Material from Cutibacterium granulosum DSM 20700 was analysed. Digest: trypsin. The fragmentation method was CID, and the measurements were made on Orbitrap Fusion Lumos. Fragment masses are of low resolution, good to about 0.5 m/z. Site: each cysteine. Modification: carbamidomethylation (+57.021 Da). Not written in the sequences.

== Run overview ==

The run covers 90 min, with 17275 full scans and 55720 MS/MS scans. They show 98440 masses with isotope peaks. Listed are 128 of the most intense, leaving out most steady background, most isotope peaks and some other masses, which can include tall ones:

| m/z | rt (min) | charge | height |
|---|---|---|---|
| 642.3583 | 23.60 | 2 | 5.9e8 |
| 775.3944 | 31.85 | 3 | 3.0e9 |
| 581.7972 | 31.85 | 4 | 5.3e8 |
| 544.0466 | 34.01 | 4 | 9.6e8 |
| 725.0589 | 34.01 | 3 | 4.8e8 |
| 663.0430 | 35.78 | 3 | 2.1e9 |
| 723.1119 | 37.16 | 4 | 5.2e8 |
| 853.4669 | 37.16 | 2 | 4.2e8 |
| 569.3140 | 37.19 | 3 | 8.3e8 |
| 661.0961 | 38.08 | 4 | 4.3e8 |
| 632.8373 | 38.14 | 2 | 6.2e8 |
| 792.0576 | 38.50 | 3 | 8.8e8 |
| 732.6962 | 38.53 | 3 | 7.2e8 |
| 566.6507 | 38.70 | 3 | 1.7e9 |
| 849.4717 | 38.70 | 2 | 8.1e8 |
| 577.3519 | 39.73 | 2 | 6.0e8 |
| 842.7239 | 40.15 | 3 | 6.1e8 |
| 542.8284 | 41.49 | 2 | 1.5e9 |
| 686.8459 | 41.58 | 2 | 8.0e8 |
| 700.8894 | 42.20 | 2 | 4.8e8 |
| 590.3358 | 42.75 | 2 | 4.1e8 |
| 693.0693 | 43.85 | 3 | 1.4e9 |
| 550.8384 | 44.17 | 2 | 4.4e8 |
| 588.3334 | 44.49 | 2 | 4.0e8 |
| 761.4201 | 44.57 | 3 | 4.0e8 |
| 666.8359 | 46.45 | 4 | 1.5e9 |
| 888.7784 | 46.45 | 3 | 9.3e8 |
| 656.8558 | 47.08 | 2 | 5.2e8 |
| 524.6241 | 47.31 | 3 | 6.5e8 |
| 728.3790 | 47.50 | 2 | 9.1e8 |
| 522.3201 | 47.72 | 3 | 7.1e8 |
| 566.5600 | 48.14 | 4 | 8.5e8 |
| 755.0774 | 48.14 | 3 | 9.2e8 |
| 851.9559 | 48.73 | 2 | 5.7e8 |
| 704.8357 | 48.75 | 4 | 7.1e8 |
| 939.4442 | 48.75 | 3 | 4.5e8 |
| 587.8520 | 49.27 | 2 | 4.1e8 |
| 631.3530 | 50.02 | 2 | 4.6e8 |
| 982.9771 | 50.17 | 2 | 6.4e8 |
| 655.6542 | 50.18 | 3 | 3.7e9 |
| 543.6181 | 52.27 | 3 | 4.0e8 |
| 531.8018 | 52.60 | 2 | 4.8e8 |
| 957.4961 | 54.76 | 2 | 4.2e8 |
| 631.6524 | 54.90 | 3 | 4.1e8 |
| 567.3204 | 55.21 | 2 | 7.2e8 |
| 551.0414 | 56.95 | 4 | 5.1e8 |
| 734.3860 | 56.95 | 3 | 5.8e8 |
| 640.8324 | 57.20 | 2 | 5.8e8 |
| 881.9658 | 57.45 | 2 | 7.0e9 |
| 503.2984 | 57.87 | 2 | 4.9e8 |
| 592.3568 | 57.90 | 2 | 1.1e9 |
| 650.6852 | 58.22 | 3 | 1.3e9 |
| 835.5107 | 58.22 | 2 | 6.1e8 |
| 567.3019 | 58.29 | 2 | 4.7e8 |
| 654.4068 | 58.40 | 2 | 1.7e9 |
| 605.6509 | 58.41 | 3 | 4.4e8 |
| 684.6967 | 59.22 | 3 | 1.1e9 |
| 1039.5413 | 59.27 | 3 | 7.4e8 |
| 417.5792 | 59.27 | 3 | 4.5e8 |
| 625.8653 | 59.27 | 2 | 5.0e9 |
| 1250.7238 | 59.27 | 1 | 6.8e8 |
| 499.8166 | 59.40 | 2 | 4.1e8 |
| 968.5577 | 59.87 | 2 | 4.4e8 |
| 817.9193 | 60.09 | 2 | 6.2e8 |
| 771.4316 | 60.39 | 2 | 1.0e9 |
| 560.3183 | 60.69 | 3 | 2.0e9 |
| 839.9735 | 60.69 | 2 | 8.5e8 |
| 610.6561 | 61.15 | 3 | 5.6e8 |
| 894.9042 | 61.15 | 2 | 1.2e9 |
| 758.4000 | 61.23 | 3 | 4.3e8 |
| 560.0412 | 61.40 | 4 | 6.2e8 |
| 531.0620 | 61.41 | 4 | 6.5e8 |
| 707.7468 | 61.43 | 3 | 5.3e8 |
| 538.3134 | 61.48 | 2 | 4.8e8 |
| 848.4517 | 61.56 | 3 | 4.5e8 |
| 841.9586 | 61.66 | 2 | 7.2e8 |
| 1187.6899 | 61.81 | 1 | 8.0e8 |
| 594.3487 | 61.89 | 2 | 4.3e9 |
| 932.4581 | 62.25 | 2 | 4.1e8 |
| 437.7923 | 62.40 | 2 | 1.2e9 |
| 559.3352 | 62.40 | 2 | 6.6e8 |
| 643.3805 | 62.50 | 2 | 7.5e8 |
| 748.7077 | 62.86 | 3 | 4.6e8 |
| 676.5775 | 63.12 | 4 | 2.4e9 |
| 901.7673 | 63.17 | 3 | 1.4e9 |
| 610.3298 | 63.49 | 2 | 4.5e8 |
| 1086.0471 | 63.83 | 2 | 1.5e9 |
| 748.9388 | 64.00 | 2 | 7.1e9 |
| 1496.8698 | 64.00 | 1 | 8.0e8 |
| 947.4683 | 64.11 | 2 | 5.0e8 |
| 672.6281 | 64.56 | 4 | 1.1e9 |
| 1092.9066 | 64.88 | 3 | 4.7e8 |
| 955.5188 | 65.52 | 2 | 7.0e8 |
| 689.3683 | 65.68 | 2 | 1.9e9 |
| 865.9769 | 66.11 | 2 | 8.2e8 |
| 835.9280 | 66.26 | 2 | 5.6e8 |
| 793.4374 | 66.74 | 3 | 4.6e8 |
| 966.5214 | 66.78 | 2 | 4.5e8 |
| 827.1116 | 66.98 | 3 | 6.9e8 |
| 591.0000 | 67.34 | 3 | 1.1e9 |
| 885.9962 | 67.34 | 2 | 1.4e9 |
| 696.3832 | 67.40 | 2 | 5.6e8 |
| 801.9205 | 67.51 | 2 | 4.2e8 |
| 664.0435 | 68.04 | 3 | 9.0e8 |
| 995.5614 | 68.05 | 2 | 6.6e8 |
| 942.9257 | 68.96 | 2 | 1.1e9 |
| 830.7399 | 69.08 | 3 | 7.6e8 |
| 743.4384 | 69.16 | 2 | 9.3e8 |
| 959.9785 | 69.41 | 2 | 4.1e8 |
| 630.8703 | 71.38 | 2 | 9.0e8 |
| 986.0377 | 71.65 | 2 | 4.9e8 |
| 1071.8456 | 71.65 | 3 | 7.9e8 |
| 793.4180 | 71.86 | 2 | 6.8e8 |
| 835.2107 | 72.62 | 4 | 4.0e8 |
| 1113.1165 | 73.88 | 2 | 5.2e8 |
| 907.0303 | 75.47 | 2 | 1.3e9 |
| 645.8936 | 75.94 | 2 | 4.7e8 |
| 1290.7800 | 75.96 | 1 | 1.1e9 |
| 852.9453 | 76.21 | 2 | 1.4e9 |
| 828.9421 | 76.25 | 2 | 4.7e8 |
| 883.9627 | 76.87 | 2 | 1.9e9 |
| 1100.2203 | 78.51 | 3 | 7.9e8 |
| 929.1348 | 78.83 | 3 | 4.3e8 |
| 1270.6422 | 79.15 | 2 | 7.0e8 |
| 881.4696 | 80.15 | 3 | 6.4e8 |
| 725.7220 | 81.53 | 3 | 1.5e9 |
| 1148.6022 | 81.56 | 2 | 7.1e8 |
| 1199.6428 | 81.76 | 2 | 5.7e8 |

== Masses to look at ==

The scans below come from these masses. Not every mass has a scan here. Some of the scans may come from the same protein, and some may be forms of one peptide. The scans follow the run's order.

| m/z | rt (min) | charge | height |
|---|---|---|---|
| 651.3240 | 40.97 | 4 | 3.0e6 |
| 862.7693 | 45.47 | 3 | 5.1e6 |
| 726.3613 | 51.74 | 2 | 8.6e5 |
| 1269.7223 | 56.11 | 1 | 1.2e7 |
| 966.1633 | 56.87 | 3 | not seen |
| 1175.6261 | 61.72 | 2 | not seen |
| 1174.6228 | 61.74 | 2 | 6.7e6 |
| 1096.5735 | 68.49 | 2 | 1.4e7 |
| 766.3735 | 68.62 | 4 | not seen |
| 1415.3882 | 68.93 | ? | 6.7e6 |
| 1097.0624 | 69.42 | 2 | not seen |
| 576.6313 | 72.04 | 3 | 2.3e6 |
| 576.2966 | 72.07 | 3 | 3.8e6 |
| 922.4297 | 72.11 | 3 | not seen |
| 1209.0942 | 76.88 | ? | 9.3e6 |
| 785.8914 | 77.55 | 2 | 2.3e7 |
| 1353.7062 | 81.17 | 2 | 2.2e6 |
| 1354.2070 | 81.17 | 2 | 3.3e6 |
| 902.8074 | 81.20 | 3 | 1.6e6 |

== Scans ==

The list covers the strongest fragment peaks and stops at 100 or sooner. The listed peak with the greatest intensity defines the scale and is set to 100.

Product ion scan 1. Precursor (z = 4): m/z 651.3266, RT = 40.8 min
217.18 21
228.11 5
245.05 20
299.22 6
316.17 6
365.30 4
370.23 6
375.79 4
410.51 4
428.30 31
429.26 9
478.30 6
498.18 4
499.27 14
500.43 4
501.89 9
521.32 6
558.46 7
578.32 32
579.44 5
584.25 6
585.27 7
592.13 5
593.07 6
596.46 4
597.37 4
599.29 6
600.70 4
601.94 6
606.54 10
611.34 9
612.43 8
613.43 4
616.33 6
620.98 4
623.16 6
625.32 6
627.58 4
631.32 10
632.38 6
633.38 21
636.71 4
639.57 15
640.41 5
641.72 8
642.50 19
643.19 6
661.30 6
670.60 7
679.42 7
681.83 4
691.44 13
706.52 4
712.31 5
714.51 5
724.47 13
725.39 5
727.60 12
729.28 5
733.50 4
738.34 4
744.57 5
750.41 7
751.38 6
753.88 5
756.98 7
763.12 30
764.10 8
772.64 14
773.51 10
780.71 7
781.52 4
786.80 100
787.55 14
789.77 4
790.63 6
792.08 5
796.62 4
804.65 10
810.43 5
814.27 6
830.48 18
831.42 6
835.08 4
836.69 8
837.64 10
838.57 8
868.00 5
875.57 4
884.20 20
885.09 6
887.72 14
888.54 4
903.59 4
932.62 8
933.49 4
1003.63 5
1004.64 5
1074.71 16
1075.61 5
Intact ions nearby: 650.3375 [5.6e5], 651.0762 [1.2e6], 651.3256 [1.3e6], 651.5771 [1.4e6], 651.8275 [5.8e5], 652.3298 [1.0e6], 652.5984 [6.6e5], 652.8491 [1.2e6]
Call: LMAGNELVTEGFKPGQVGSSAM[Oxidation]PHK picked at isotope +1
ID confidence: 0.95
From: Adenylosuccinate lyase (L860_00625, A0A9X5LUK2)
Fragment ions: 217.18: a2+, 245.05: b2+, 316.17: b3+, 606.54: y12++, 616.33: b6+, 763.12: y22+++, 772.64: y15++, 786.80: y23+++, 830.48: y8+, 831.42: y8+ M+1, 887.72: y17++

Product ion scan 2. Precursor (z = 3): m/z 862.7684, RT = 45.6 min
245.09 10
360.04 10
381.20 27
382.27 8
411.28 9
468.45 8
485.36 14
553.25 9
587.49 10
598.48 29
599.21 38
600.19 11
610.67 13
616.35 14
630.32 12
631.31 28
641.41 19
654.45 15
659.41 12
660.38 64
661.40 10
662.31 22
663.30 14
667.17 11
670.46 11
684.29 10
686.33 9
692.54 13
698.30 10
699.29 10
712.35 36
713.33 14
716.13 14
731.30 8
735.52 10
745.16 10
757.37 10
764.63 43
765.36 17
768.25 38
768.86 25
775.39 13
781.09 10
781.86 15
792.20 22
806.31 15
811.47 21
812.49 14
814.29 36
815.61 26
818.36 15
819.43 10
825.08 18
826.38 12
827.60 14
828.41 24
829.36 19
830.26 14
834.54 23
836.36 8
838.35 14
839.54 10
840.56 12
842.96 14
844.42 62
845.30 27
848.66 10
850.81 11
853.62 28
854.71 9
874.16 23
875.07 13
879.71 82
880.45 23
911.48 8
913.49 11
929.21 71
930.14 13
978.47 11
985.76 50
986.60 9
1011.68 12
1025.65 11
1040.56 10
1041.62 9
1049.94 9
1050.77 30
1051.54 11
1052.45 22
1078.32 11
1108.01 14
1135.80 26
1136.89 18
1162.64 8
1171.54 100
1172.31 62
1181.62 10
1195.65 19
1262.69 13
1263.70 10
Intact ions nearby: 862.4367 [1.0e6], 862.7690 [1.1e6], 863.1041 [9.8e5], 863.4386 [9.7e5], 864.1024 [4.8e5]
Call: LMAGNELVTEGFKPGQVGSSAMPHK picked at isotope +1
ID confidence: 0.60
Other possibilities: LMAGN[Deamidated]ELVTEGFKPGQVGSSAMPHK (confidence 0.40)
From: Adenylosuccinate lyase (L860_00625, A0A9X5LUK2)
Fragment ions for the leading candidate: 245.09: b2+, 381.20: y3+, 382.27: y3+ M+1, 598.48: y12++, 599.21: b6-NH3+, 600.19: b6-NH3+ M+1, 616.35: b6+, 662.31: y13++, 670.46: y6+, 712.35: b7-NH3+, 713.33: b7-NH3+ M+1, 757.37: y7+, 764.63: y15++, 814.29: y8+, 828.41: b8+, 879.71: y17++, 911.48: b9-H2O+, 913.49: y9+, 929.21: y18++, 985.76: y19++, 1049.94: y20++, 1135.80: y22++, 1171.54: y23++, 1195.65: y12+, 1262.69: b12+, 1263.70: b12+ M+1

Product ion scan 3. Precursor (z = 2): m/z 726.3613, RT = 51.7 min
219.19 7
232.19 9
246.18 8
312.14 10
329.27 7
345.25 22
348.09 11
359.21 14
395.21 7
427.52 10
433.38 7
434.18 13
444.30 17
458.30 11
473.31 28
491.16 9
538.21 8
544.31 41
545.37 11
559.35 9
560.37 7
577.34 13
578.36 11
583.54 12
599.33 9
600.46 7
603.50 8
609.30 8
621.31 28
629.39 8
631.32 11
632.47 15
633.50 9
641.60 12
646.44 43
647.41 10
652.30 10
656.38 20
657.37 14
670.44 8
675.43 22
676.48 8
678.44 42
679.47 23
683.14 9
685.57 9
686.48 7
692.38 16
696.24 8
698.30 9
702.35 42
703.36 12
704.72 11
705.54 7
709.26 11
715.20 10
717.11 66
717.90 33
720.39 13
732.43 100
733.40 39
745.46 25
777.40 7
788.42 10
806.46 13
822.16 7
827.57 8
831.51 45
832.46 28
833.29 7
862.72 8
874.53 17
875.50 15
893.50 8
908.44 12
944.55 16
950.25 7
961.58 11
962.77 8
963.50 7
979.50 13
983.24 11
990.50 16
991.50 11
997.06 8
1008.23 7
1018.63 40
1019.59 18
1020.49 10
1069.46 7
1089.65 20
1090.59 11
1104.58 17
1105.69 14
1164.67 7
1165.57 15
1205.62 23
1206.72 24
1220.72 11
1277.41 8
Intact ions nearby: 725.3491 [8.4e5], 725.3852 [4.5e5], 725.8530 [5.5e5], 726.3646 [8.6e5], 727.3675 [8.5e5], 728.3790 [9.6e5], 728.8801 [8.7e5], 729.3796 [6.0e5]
Call: M[Oxidation]VTCLVGMANLAR
ID confidence: 0.99
From: Adenylosuccinate lyase (L860_00625, A0A9X5LUK2)
Fragment ions: 219.19: a2+, 246.18: y2+, 348.09: b3+, 359.21: y3+, 473.31: y4+, 544.31: y5+, 545.37: y5+ M+1, 603.50: y11++, 621.31: b5+, 675.43: y6+, 676.48: y6+ M+1, 702.35: b6-H2O+, 703.36: b6-H2O+ M+1, 717.11: precursor-H2O++, 720.39: b6+, 732.43: y7+, 733.40: y7+ M+1, 777.40: b7+, 831.51: y8+, 832.46: y8+ M+1, 908.44: b8+, 944.55: y9+, 979.50: b9+, 1104.58: y10+, 1105.69: y10+ M+1, 1205.62: y11+, 1206.72: b11+

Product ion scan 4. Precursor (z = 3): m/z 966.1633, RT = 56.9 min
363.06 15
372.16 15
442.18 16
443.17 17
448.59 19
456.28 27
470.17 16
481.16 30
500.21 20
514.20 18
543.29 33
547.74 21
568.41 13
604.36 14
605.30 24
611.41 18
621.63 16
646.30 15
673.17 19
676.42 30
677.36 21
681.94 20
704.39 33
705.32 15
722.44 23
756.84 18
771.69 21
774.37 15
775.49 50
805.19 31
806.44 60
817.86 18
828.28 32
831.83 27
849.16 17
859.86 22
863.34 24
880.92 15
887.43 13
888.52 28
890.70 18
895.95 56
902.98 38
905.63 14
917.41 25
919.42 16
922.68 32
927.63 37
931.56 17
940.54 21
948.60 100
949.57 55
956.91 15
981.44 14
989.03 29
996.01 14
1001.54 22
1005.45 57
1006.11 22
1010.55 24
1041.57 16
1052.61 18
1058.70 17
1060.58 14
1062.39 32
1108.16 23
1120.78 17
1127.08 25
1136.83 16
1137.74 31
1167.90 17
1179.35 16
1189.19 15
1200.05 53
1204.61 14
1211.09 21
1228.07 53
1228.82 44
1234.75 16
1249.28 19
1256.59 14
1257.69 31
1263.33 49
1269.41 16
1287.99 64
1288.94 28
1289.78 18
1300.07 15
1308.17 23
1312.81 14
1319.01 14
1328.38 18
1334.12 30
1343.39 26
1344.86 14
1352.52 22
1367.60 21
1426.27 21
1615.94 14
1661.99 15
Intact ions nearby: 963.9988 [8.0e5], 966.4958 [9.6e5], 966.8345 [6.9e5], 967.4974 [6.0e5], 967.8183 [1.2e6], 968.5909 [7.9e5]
Call: none found

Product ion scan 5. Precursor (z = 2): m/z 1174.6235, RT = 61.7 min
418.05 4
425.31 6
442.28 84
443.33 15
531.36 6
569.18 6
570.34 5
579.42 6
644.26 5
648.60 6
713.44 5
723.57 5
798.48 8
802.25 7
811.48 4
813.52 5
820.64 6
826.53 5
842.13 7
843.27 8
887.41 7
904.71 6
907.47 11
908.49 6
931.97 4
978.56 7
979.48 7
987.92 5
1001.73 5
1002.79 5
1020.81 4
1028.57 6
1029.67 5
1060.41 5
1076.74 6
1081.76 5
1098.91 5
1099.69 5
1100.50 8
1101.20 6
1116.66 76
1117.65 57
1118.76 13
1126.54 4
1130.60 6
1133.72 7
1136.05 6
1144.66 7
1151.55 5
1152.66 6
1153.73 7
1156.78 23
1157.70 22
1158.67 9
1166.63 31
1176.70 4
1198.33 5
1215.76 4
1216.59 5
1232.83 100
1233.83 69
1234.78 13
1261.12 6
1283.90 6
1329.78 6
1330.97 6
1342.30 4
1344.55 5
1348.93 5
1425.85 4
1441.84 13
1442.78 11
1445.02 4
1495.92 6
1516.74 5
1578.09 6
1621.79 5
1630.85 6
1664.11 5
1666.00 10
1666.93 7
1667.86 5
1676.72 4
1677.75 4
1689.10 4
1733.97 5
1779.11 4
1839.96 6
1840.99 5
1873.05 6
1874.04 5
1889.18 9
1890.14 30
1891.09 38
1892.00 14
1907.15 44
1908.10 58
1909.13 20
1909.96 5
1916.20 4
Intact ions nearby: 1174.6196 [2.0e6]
Call: RVADQLGFNDVLISTGQVYPR
ID confidence: 0.99
From: Adenylosuccinate lyase (L860_00625, A0A9X5LUK2)
Fragment ions: 425.31: b4-NH3+, 442.28: b4+, 443.33: b4+ M+1, 723.57: b7-NH3+, 820.64: y7+, 907.47: y8+, 908.49: y8+ M+1, 1001.73: b9+, 1099.69: b10-NH3+, 1116.66: b10+, 1117.65: b10+ M+1, 1133.72: y10+, 1232.83: y11+, 1233.83: y11+ M+1, 1329.78: y12-H2O+, 1441.84: b13+, 1442.78: b13+ M+1, 1666.00: y15+, 1666.93: y15+ M+1, 1779.11: y16+, 1889.18: y17-H2O+, 1907.15: y17+, 1908.10: y17+ M+1

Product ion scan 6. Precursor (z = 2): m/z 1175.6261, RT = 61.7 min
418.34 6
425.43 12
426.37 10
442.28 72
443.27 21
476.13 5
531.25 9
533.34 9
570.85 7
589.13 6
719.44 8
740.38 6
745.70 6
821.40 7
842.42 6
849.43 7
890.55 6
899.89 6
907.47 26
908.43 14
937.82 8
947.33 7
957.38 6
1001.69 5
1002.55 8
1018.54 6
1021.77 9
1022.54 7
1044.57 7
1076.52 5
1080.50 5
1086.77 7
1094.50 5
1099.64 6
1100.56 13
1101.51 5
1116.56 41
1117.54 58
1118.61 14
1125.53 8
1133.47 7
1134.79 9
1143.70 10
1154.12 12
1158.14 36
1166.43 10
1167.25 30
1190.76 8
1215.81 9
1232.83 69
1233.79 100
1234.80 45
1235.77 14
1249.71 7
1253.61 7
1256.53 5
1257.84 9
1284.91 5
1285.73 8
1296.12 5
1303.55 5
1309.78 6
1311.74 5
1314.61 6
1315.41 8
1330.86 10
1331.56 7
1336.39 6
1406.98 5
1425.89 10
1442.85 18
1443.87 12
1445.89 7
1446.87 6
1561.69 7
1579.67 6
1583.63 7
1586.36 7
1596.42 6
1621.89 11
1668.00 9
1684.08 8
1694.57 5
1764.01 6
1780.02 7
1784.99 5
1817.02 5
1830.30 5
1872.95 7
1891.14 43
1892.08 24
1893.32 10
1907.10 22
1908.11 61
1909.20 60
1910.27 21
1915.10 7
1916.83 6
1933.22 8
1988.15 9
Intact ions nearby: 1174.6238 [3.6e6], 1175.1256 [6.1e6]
Call: RVADQLGFNDVLISTGQVYPR picked at isotope +2
ID confidence: 0.35
Other possibilities: RVADQLGFN[Deamidated]DVLISTGQVYPR picked at isotope +1 (confidence 0.35); RVADQ[Deamidated]LGFNDVLISTGQVYPR picked at isotope +1 (confidence 0.20)
From: Adenylosuccinate lyase (L860_00625, A0A9X5LUK2)
Fragment ions for the leading candidate: 442.28: b4+, 443.27: b4+ M+1, 719.44: y6+, 740.38: b7+, 907.47: y8+, 908.43: y8+ M+1, 1001.69: b9+, 1002.55: y9-H2O+ or y18-H2O++, 1099.64: b10-NH3+, 1116.56: b10+, 1166.43: precursor-NH3++, 1215.81: y11-NH3+ or b11+, 1232.83: y11+, 1311.74: b12-NH3+, 1907.10: y17+

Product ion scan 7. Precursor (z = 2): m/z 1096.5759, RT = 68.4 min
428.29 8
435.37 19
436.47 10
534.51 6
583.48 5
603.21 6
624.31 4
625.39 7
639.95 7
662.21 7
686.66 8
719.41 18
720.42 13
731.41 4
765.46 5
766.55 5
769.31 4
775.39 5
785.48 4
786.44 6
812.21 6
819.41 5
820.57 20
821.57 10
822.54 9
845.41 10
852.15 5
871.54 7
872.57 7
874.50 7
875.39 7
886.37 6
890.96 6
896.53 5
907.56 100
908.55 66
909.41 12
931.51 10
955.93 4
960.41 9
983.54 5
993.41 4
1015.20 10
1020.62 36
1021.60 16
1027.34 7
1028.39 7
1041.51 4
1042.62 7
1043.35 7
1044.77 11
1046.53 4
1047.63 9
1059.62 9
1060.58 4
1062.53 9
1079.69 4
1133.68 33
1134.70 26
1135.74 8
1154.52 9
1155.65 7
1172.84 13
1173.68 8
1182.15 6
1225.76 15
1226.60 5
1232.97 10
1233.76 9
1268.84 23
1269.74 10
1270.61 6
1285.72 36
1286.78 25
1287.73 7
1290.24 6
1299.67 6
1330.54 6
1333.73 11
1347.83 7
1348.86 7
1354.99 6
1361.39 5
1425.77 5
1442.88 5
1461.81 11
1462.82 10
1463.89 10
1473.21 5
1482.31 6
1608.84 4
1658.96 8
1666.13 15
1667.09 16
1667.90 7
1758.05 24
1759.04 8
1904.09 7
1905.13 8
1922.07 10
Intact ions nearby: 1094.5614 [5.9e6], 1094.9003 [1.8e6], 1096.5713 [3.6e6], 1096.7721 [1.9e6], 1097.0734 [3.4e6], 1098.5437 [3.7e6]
Compared with scan 5, the neutral mass is about 156.10 Da lighter. The peaks in common include that scan's y7+, y8+, y10+, y11+ and y15+. Moved by the same mass: that scan's b9+ to 845.41 (b8+ here), b10+ to 960.41 (b9+ here), b13+ to 1285.72 (b12+ here).
Call: VADQLGFNDVLISTGQVYPR
ID confidence: 0.99
From: Adenylosuccinate lyase (L860_00625, A0A9X5LUK2)
Fragment ions: 435.37: y3+, 534.51: y4+, 719.41: y6+, 820.57: y7+, 821.57: y7+ M+1, 845.41: b8+, 907.56: y8+, 908.55: y8+ M+1, 960.41: b9+, 1020.62: y9+, 1021.60: y9+ M+1, 1041.51: b10-H2O+, 1042.62: b10-NH3+, 1059.62: b10+, 1060.58: b10+ M+1, 1133.68: y10+, 1134.70: y10+ M+1, 1232.97: y11+, 1268.84: b12-NH3+, 1269.74: b12-NH3+ M+1, 1285.72: b12+, 1286.78: b12+ M+1, 1347.83: y12+, 1348.86: y12+ M+1, 1461.81: y13+, 1462.82: y13+ M+1, 1608.84: y14+, 1658.96: b16+, 1666.13: y15+, 1667.09: y15+ M+1, 1758.05: b17+, 1759.04: b17+ M+1, 1904.09: b18-NH3+, 1905.13: b18-NH3+ M+1

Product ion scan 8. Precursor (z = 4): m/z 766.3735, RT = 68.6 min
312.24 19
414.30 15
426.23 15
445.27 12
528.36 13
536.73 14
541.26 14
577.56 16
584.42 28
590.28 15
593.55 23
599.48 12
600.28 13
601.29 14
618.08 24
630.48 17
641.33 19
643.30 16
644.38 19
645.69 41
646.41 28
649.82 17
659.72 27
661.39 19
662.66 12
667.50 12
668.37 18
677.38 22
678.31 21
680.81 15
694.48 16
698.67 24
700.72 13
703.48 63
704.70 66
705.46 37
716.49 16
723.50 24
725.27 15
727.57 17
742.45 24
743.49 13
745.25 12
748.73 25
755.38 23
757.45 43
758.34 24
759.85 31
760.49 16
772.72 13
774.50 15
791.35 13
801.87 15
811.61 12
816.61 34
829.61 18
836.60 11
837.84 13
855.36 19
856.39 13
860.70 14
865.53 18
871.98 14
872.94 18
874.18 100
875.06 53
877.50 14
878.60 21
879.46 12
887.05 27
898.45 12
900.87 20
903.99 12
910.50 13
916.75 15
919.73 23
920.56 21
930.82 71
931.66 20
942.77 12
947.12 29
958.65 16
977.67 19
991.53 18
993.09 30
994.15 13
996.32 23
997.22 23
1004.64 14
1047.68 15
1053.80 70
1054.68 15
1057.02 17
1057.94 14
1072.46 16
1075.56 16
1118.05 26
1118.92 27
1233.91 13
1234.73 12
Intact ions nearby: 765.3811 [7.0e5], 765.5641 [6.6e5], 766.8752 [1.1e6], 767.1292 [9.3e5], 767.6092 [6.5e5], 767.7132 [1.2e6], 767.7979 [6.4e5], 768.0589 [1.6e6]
Call: GIKGPMGTSQDMLDLLDGDTDKLDELER
ID confidence: 0.99
From: Adenylosuccinate lyase (L860_00625, A0A9X5LUK2)
Fragment ions: 584.42: b6+, 641.33: b7+, 661.39: y5+, 703.48: y12++, 716.49: b14++, 742.45: b8+, 743.49: b8+ M+1, 757.45: y6-NH3+, 758.34: y6-NH3+ M+1, 759.85: y13++, 774.50: y6+, 816.61: y14++, 829.61: b16++ or b9+, 874.18: y15++, 887.05: b17++, 930.82: y16++, 996.32: y17++, 1053.80: y18++

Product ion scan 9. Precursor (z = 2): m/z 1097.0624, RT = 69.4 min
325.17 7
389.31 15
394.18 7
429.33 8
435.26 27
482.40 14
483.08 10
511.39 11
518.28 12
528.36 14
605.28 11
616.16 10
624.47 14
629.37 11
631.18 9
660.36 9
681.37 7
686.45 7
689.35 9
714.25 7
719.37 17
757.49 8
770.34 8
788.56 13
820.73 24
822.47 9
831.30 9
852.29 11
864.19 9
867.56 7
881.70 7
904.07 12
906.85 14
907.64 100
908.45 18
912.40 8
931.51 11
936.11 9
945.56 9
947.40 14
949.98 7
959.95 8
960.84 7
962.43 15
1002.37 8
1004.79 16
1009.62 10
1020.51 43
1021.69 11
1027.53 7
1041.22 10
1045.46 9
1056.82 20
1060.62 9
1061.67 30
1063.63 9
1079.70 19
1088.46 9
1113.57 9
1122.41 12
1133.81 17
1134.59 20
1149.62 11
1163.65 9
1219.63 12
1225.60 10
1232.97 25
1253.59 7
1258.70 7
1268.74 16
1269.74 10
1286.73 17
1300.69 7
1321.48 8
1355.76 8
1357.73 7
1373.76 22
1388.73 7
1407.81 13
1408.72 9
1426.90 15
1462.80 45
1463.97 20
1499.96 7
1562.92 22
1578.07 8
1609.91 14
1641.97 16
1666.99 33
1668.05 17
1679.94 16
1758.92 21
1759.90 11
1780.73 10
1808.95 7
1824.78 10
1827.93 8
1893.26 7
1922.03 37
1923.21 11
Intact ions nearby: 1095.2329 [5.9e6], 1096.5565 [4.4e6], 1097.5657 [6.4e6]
Relative to scan 7, the neutral mass is about 0.97 Da heavier. Recurring here: scan 7's y3+, y6+, y7+, y8+, y9+, y10+ and y11+.
Call: VADQLGFN[Deamidated]DVLISTGQVYPR
ID confidence: 0.95
From: Adenylosuccinate lyase (L860_00625, A0A9X5LUK2)
Fragment ions: 435.26: y3+, 714.25: b7-NH3+, 719.37: y6+, 820.73: y7+, 881.70: y16-H2O++, 907.64: y8+, 908.45: y8+ M+1, 1020.51: y9+, 1021.69: y9+ M+1, 1060.62: b10+, 1088.46: precursor-H2O++, 1133.81: y10+, 1232.97: y11+, 1258.70: a12+, 1268.74: b12-H2O+, 1286.73: b12+, 1355.76: b13-H2O+, 1373.76: b13+, 1462.80: y13+, 1463.97: y13+ M+1, 1609.91: y14+, 1641.97: b16-H2O+, 1666.99: y15+, 1668.05: y15+ M+1, 1758.92: b17+, 1759.90: b17+ M+1, 1922.03: b18+, 1923.21: b18+ M+1

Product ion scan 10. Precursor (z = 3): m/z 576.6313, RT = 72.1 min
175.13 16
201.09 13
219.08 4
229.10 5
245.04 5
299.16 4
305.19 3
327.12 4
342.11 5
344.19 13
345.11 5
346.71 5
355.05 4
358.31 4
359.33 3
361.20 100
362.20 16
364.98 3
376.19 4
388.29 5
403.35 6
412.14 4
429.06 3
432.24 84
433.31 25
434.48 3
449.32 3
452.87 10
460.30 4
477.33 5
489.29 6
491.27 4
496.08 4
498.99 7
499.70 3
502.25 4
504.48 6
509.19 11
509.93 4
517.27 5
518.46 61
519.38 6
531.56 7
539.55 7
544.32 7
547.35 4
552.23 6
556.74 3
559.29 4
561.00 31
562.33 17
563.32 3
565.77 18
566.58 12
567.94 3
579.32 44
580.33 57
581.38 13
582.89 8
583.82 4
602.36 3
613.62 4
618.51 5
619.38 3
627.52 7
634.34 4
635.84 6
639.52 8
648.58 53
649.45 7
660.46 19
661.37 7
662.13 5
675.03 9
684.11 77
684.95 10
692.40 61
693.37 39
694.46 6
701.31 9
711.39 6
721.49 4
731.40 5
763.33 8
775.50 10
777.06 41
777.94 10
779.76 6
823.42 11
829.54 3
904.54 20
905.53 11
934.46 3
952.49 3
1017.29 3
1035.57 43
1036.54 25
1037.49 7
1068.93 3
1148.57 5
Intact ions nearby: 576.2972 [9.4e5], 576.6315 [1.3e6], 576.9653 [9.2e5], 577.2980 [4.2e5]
Call: RFATAIDEMLFAWR picked at isotope +1
ID confidence: 0.99
From: Adenylosuccinate lyase (L860_00625, A0A9X5LUK2)
Fragment ions: 175.13: y1+, 344.19: y2-NH3+, 361.20: y2+, 362.20: y2+ M+1, 388.29: b7++, 432.24: y3+, 433.31: y3+ M+1, 452.87: b8++, 509.19: b9-H2O++, 518.46: b9++, 547.35: b5+, 562.33: y4-NH3+, 563.32: y4-NH3+ M+1, 565.77: b10-H2O++, 579.32: y4+, 648.58: b11++, 660.46: b6+, 661.37: b6+ M+1, 675.03: b12-H2O++, 684.11: b12++, 692.40: y5+, 775.50: b7+, 777.06: b13++, 823.42: y6+, 904.54: b8+, 905.53: b8+ M+1, 952.49: y7+, 1035.57: b9+, 1036.54: b9+ M+1, 1148.57: b10+

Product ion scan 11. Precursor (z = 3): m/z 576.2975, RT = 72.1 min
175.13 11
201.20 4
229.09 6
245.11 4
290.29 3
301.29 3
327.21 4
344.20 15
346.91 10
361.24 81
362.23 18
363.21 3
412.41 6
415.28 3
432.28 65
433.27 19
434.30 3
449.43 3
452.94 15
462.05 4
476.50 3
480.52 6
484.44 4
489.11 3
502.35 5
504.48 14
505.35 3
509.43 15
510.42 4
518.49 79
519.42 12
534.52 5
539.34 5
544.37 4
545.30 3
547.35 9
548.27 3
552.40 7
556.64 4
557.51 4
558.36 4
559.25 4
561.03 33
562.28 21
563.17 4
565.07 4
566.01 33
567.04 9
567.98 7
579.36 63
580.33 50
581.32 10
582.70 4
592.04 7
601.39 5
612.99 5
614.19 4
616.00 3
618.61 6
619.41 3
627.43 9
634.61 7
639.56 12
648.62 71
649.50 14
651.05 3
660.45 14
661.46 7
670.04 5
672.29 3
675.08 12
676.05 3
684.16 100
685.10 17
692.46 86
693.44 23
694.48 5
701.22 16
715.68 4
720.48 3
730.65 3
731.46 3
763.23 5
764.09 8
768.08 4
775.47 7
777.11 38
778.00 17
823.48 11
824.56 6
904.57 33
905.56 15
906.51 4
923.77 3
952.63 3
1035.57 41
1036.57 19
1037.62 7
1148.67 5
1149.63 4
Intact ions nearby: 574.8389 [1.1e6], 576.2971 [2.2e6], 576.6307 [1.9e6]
Call: RFATAIDEMLFAWR
ID confidence: 0.99
From: Adenylosuccinate lyase (L860_00625, A0A9X5LUK2)
Fragment ions: 175.13: y1+, 344.20: y2-NH3+, 346.91: y5++, 361.24: y2+, 362.23: y2+ M+1, 415.28: y3-NH3+, 432.28: y3+, 433.27: y3+ M+1, 452.94: b8++, 509.43: b9-H2O++, 518.49: b9++, 547.35: b5+, 548.27: b5+ M+1, 566.01: b10-H2O++, 579.36: y4+, 639.56: b11-H2O++, 648.62: b11++, 660.45: b6+, 661.46: b6+ M+1, 675.08: b12-H2O++, 684.16: b12++, 692.46: y5+, 693.44: y5+ M+1, 775.47: b7+, 777.11: b13++, 823.48: y6+, 824.56: y6+ M+1, 904.57: b8+, 905.56: b8+ M+1, 952.63: y7+, 1035.57: b9+, 1036.57: b9+ M+1, 1148.67: b10+, 1149.63: b10+ M+1

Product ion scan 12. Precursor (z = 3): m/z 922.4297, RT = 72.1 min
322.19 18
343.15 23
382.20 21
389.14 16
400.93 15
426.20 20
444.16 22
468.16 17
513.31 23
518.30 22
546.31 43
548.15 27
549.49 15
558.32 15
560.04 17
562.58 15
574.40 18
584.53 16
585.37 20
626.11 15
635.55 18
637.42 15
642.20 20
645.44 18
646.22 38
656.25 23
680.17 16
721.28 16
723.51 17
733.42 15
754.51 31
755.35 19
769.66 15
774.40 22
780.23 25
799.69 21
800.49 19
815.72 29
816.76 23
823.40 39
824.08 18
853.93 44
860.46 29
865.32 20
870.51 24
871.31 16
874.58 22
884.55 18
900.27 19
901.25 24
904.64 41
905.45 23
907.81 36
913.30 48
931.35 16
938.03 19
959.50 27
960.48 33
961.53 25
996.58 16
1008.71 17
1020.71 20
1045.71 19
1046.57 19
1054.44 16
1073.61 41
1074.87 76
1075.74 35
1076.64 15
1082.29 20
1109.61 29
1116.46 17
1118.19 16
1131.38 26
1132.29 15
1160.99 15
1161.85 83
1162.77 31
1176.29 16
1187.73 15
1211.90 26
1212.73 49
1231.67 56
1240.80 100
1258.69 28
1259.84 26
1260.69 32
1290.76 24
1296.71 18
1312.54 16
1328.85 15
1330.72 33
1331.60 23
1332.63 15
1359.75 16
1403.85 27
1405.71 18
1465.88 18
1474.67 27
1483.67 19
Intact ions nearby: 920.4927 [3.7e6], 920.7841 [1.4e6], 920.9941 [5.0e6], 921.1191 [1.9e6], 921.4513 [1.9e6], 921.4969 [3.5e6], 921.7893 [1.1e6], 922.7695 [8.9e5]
Call: GPMGTSQDMLDLLDGDTDKLDELER picked at isotope +1
ID confidence: 0.50
From: Adenylosuccinate lyase (L860_00625, A0A9X5LUK2), if the peptide is right
Fragment ions: 343.15: b4+, 426.20: b5-H2O+, 444.16: b5+, 513.31: b6-H2O+, 546.31: y4+, 560.04: y9++, 774.40: y6+ or b8+, 824.08: b16++, 1116.46: b11-NH3+, 1160.99: y20++, 1211.90: y21++, 1290.76: y11+, 1359.75: b13+, 1405.71: y12+, 1474.67: b14+

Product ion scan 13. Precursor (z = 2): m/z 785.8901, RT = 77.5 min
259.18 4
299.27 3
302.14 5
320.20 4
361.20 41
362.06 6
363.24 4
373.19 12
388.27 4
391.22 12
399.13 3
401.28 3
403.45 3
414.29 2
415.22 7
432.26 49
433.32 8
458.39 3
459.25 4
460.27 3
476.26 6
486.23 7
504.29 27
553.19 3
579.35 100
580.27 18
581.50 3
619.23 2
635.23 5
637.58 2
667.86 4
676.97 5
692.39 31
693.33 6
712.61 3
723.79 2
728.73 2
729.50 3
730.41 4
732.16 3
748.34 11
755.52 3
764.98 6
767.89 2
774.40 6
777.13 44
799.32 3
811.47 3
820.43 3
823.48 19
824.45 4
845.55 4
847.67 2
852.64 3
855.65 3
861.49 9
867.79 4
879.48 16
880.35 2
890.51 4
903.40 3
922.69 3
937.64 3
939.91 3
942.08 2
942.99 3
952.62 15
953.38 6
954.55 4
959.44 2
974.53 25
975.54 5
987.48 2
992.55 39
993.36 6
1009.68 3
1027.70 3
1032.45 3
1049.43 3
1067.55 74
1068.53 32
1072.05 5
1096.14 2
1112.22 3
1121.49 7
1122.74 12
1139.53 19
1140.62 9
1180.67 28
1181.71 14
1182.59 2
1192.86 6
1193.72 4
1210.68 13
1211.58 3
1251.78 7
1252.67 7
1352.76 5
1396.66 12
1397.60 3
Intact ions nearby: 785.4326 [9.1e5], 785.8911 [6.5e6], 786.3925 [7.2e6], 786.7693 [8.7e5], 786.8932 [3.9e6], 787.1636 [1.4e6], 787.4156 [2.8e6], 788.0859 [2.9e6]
Against scan 11, the neutral mass is about 156.11 Da lighter. Recurring here: scan 11's y2+, y3+, y4+, y5+, y6+ and y7+. Moved by the same mass: that scan's b5+ to 391.22 (b4+ here), b6+ to 504.29 (b5+ here), b8+ to 748.34 (b7+ here), b9+ to 879.48 (b8+ here), b10+ to 992.55 (b9+ here).
Call: FATAIDEMLFAWR
ID confidence: 0.99
From: Adenylosuccinate lyase (L860_00625, A0A9X5LUK2)
Fragment ions: 302.14: b3-H2O+, 320.20: b3+, 361.20: y2+, 362.06: y2+ M+1, 373.19: b4-H2O+, 391.22: b4+, 414.29: y3-H2O+, 415.22: y3-NH3+, 432.26: y3+, 433.32: y3+ M+1, 486.23: b5-H2O+, 504.29: b5+, 579.35: y4+, 580.27: y4+ M+1, 692.39: y5+, 693.33: y5+ M+1, 730.41: b7-H2O+, 748.34: b7+, 777.13: precursor-H2O++, 823.48: y6+, 824.45: y6+ M+1, 861.49: b8-H2O+, 879.48: b8+, 880.35: b8+ M+1, 952.62: y7+, 974.53: b9-H2O+, 975.54: b9-H2O+ M+1, 992.55: b9+, 993.36: b9+ M+1, 1049.43: y8-H2O+, 1067.55: y8+, 1068.53: y8+ M+1, 1121.49: b10-H2O+, 1139.53: b10+, 1140.62: b10+ M+1, 1180.67: y9+, 1181.71: y9+ M+1, 1210.68: b11+, 1211.58: b11+ M+1, 1352.76: y11+, 1396.66: b12+, 1397.60: b12+ M+1

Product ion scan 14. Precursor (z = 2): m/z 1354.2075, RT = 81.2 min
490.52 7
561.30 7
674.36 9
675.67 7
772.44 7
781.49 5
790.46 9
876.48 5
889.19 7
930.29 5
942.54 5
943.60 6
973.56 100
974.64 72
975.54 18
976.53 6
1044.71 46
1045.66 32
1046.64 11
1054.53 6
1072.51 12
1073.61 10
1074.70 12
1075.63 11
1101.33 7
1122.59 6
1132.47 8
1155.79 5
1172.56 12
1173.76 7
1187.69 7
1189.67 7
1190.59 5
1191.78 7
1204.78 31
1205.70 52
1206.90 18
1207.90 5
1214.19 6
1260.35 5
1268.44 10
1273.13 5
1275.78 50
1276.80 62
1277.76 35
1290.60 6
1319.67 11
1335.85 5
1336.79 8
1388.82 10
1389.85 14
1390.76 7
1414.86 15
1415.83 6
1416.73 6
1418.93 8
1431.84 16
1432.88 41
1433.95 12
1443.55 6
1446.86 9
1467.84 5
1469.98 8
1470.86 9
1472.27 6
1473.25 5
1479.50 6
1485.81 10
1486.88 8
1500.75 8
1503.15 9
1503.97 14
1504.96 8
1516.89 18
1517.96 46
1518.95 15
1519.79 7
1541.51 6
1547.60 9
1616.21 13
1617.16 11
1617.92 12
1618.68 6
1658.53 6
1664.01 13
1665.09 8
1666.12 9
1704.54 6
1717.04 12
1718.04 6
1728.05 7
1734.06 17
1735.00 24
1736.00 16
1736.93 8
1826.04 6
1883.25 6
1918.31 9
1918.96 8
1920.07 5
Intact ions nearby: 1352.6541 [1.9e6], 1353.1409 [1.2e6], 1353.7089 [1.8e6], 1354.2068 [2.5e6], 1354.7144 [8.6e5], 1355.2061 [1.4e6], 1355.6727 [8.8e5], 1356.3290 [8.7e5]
Call: SLDFEVVSTLVQ[Deamidated]IACAPSDLATTIR
ID confidence: 0.90
From: Adenylosuccinate lyase (L860_00625, A0A9X5LUK2)
Fragment ions: 490.52: y4+, 772.44: b7-H2O+, 790.46: b7+, 876.48: y8+, 973.56: y9+, 974.64: y9+ M+1, 1044.71: y10+, 1045.66: y10+ M+1, 1074.70: b10-NH3+, 1075.63: b10-NH3+ M+1, 1187.69: y11-NH3+, 1204.78: y11+, 1275.78: y12+, 1319.67: b12+, 1388.82: y13+, 1414.86: b13-H2O+, 1432.88: b13+, 1433.95: b13+ M+1, 1503.97: b14+, 1504.96: b14+ M+1, 1517.96: y14+, 1518.95: y14+ M+1, 1664.01: b15+, 1665.09: b15+ M+1, 1717.04: b16-H2O+, 1735.00: b16+, 1736.00: b16+ M+1, 1918.96: b18+, 1920.07: b18+ M+1

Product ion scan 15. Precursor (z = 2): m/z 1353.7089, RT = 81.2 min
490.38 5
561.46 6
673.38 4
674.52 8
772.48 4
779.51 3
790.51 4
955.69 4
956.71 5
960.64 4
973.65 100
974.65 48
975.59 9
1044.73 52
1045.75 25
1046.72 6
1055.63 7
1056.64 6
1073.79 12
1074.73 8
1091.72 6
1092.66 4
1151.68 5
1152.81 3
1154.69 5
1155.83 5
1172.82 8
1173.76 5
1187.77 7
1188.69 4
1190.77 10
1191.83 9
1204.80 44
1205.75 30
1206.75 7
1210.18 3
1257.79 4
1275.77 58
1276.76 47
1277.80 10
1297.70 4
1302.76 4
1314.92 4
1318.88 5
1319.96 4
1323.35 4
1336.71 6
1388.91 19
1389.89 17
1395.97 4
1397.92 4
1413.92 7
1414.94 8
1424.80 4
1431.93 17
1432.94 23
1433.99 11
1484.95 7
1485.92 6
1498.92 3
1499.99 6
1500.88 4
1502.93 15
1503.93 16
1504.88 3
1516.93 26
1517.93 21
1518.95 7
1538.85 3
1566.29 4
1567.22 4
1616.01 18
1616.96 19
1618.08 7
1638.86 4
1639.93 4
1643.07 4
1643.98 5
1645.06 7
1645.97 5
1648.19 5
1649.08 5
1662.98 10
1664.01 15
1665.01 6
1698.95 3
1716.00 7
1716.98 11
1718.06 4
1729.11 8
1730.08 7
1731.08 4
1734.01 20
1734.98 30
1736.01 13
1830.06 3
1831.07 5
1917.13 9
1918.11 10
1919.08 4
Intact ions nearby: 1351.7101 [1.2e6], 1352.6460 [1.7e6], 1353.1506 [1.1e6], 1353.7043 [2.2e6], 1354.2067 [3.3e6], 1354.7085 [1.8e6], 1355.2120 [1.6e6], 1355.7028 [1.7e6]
Relative to scan 14, this peptide measures about 1.00 Da lighter. Shared peaks include that scan's b7+, y4+, y9+, y10+, y11+, y12+ and y13+.
Call: SLDFEVVSTLVQIACAPSDLATTIR
ID confidence: 0.99
From: Adenylosuccinate lyase (L860_00625, A0A9X5LUK2)
Fragment ions: 490.38: y4+, 561.46: y5+, 673.38: b6-H2O+, 674.52: y6+, 790.51: b7+, 955.69: y9-H2O+, 956.71: y9-NH3+, 960.64: b9-H2O+, 973.65: y9+, 974.65: y9+ M+1, 1044.73: y10+, 1045.75: y10+ M+1, 1073.79: b10-H2O+, 1074.73: b10-H2O+ M+1, 1091.72: b10+, 1092.66: b10+ M+1, 1172.82: b11-H2O+, 1190.77: b11+, 1191.83: b11+ M+1, 1204.80: y11+, 1205.75: y11+ M+1, 1257.79: y12-H2O+, 1275.77: y12+, 1276.76: y12+ M+1, 1318.88: b12+, 1319.96: b12+ M+1, 1388.91: y13+, 1389.89: y13+ M+1, 1413.92: b13-H2O+, 1414.94: b13-NH3+, 1431.93: b13+, 1484.95: b14-H2O+, 1498.92: y14-H2O+, 1499.99: y14-NH3+, 1500.88: y14-NH3+ M+1, 1502.93: b14+, 1503.93: b14+ M+1, 1516.93: y14+, 1517.93: y14+ M+1, 1616.01: y15+, 1616.96: y15+ M+1, 1645.06: b15-H2O+, 1662.98: b15+, 1716.00: b16-H2O+, 1716.98: b16-NH3+, 1718.06: b16-NH3+ M+1, 1729.11: y16+, 1730.08: y16+ M+1, 1734.01: b16+, 1830.06: y17+, 1831.07: b17+, 1917.13: y18+, 1918.11: b18+, 1919.08: b18+ M+1

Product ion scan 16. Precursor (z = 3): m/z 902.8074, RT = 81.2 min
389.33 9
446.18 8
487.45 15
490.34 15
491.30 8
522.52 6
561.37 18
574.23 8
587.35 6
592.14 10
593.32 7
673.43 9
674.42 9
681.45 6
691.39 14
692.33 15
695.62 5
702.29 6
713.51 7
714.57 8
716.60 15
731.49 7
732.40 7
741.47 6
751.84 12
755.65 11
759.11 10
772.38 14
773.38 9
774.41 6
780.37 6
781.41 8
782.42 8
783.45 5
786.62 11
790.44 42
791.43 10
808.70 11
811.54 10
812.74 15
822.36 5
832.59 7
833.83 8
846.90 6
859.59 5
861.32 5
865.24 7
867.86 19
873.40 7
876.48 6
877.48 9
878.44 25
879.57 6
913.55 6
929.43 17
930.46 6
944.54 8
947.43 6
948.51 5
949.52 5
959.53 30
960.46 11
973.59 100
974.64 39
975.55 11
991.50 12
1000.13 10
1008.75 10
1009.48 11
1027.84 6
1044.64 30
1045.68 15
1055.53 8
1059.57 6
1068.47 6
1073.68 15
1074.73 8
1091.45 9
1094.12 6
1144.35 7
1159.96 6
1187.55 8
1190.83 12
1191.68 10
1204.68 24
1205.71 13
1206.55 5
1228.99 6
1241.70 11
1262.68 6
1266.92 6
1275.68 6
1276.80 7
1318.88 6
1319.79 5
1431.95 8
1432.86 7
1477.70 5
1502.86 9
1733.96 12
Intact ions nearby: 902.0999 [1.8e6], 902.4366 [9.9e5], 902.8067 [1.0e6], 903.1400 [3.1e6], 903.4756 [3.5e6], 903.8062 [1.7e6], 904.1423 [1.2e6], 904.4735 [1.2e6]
The same neutral mass as scan 15, at another charge and at about the same time. Shared peaks include that scan's b14+, b16+, y4+, y5+, y9+, y10+, y11+ and y12+.
Call: SLDFEVVSTLVQIACAPSDLATTIR
ID confidence: 0.99
From: Adenylosuccinate lyase (L860_00625, A0A9X5LUK2)
Fragment ions: 389.33: y3+, 487.45: y9++, 490.34: y4+, 561.37: y5+, 574.23: b5-H2O+, 673.43: b6-H2O+, 691.39: b6+, 716.60: b13++, 751.84: b14++, 759.11: y14++, 772.38: b7-H2O+ or y7-NH3+, 790.44: b7+, 791.43: b7+ M+1, 808.70: y15++, 865.24: y16++, 876.48: y8+, 877.48: b8+, 973.59: y9+, 974.64: y9+ M+1, 1008.75: y19++, 1044.64: y10+, 1045.68: y10+ M+1, 1073.68: b20++ or b10-H2O+, 1190.83: b11+, 1191.68: b11+ M+1, 1204.68: y11+, 1205.71: y11+ M+1, 1266.92: b24++, 1275.68: y12+, 1318.88: b12+, 1319.79: b12+ M+1, 1431.95: b13+, 1432.86: b13+ M+1, 1502.86: b14+, 1733.96: b16+

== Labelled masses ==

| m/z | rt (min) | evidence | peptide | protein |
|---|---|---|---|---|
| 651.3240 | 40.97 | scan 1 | LMAGNELVTEGFKPGQVGSSAM[Oxidation]PHK picked at isotope +1 | Adenylosuccinate lyase (A0A9X5LUK2) |
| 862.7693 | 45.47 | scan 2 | LMAGNELVTEGFKPGQVGSSAMPHK picked at isotope +1 (uncertain) | Adenylosuccinate lyase (A0A9X5LUK2) |
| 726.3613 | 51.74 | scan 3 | M[Oxidation]VTCLVGMANLAR | Adenylosuccinate lyase (A0A9X5LUK2) |
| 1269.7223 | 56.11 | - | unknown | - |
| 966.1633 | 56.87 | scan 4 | unknown | - |
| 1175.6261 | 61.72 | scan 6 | RVADQLGFNDVLISTGQVYPR picked at isotope +2 (uncertain) | Adenylosuccinate lyase (A0A9X5LUK2) |
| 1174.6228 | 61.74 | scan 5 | RVADQLGFNDVLISTGQVYPR | Adenylosuccinate lyase (A0A9X5LUK2) |
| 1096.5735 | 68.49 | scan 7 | VADQLGFNDVLISTGQVYPR | Adenylosuccinate lyase (A0A9X5LUK2) |
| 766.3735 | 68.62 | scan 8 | GIKGPMGTSQDMLDLLDGDTDKLDELER | Adenylosuccinate lyase (A0A9X5LUK2) |
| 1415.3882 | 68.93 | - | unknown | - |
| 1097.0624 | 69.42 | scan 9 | VADQLGFN[Deamidated]DVLISTGQVYPR | Adenylosuccinate lyase (A0A9X5LUK2) |
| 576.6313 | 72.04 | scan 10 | RFATAIDEMLFAWR picked at isotope +1 | Adenylosuccinate lyase (A0A9X5LUK2) |
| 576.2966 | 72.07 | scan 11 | RFATAIDEMLFAWR | Adenylosuccinate lyase (A0A9X5LUK2) |
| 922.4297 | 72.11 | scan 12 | GPMGTSQDMLDLLDGDTDKLDELER picked at isotope +1 (only a guess) | Adenylosuccinate lyase (A0A9X5LUK2), if the peptide is right |
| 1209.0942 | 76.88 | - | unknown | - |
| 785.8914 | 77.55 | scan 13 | FATAIDEMLFAWR | Adenylosuccinate lyase (A0A9X5LUK2) |
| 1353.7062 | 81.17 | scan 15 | SLDFEVVSTLVQIACAPSDLATTIR | Adenylosuccinate lyase (A0A9X5LUK2) |
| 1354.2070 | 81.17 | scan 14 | SLDFEVVSTLVQ[Deamidated]IACAPSDLATTIR | Adenylosuccinate lyase (A0A9X5LUK2) |
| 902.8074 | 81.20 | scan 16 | SLDFEVVSTLVQIACAPSDLATTIR | Adenylosuccinate lyase (A0A9X5LUK2) |

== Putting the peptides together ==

- Scans 1, 2, 3, 5, 6, 7, 8, 9, 10, 11, 13, 14, 15 and 16: 8 peptides of Adenylosuccinate lyase (L860_00625, A0A9X5LUK2). These scans cover residues 127-139, 163-176 and 189-287 of its 477 residues. Scan 12 may belong here too.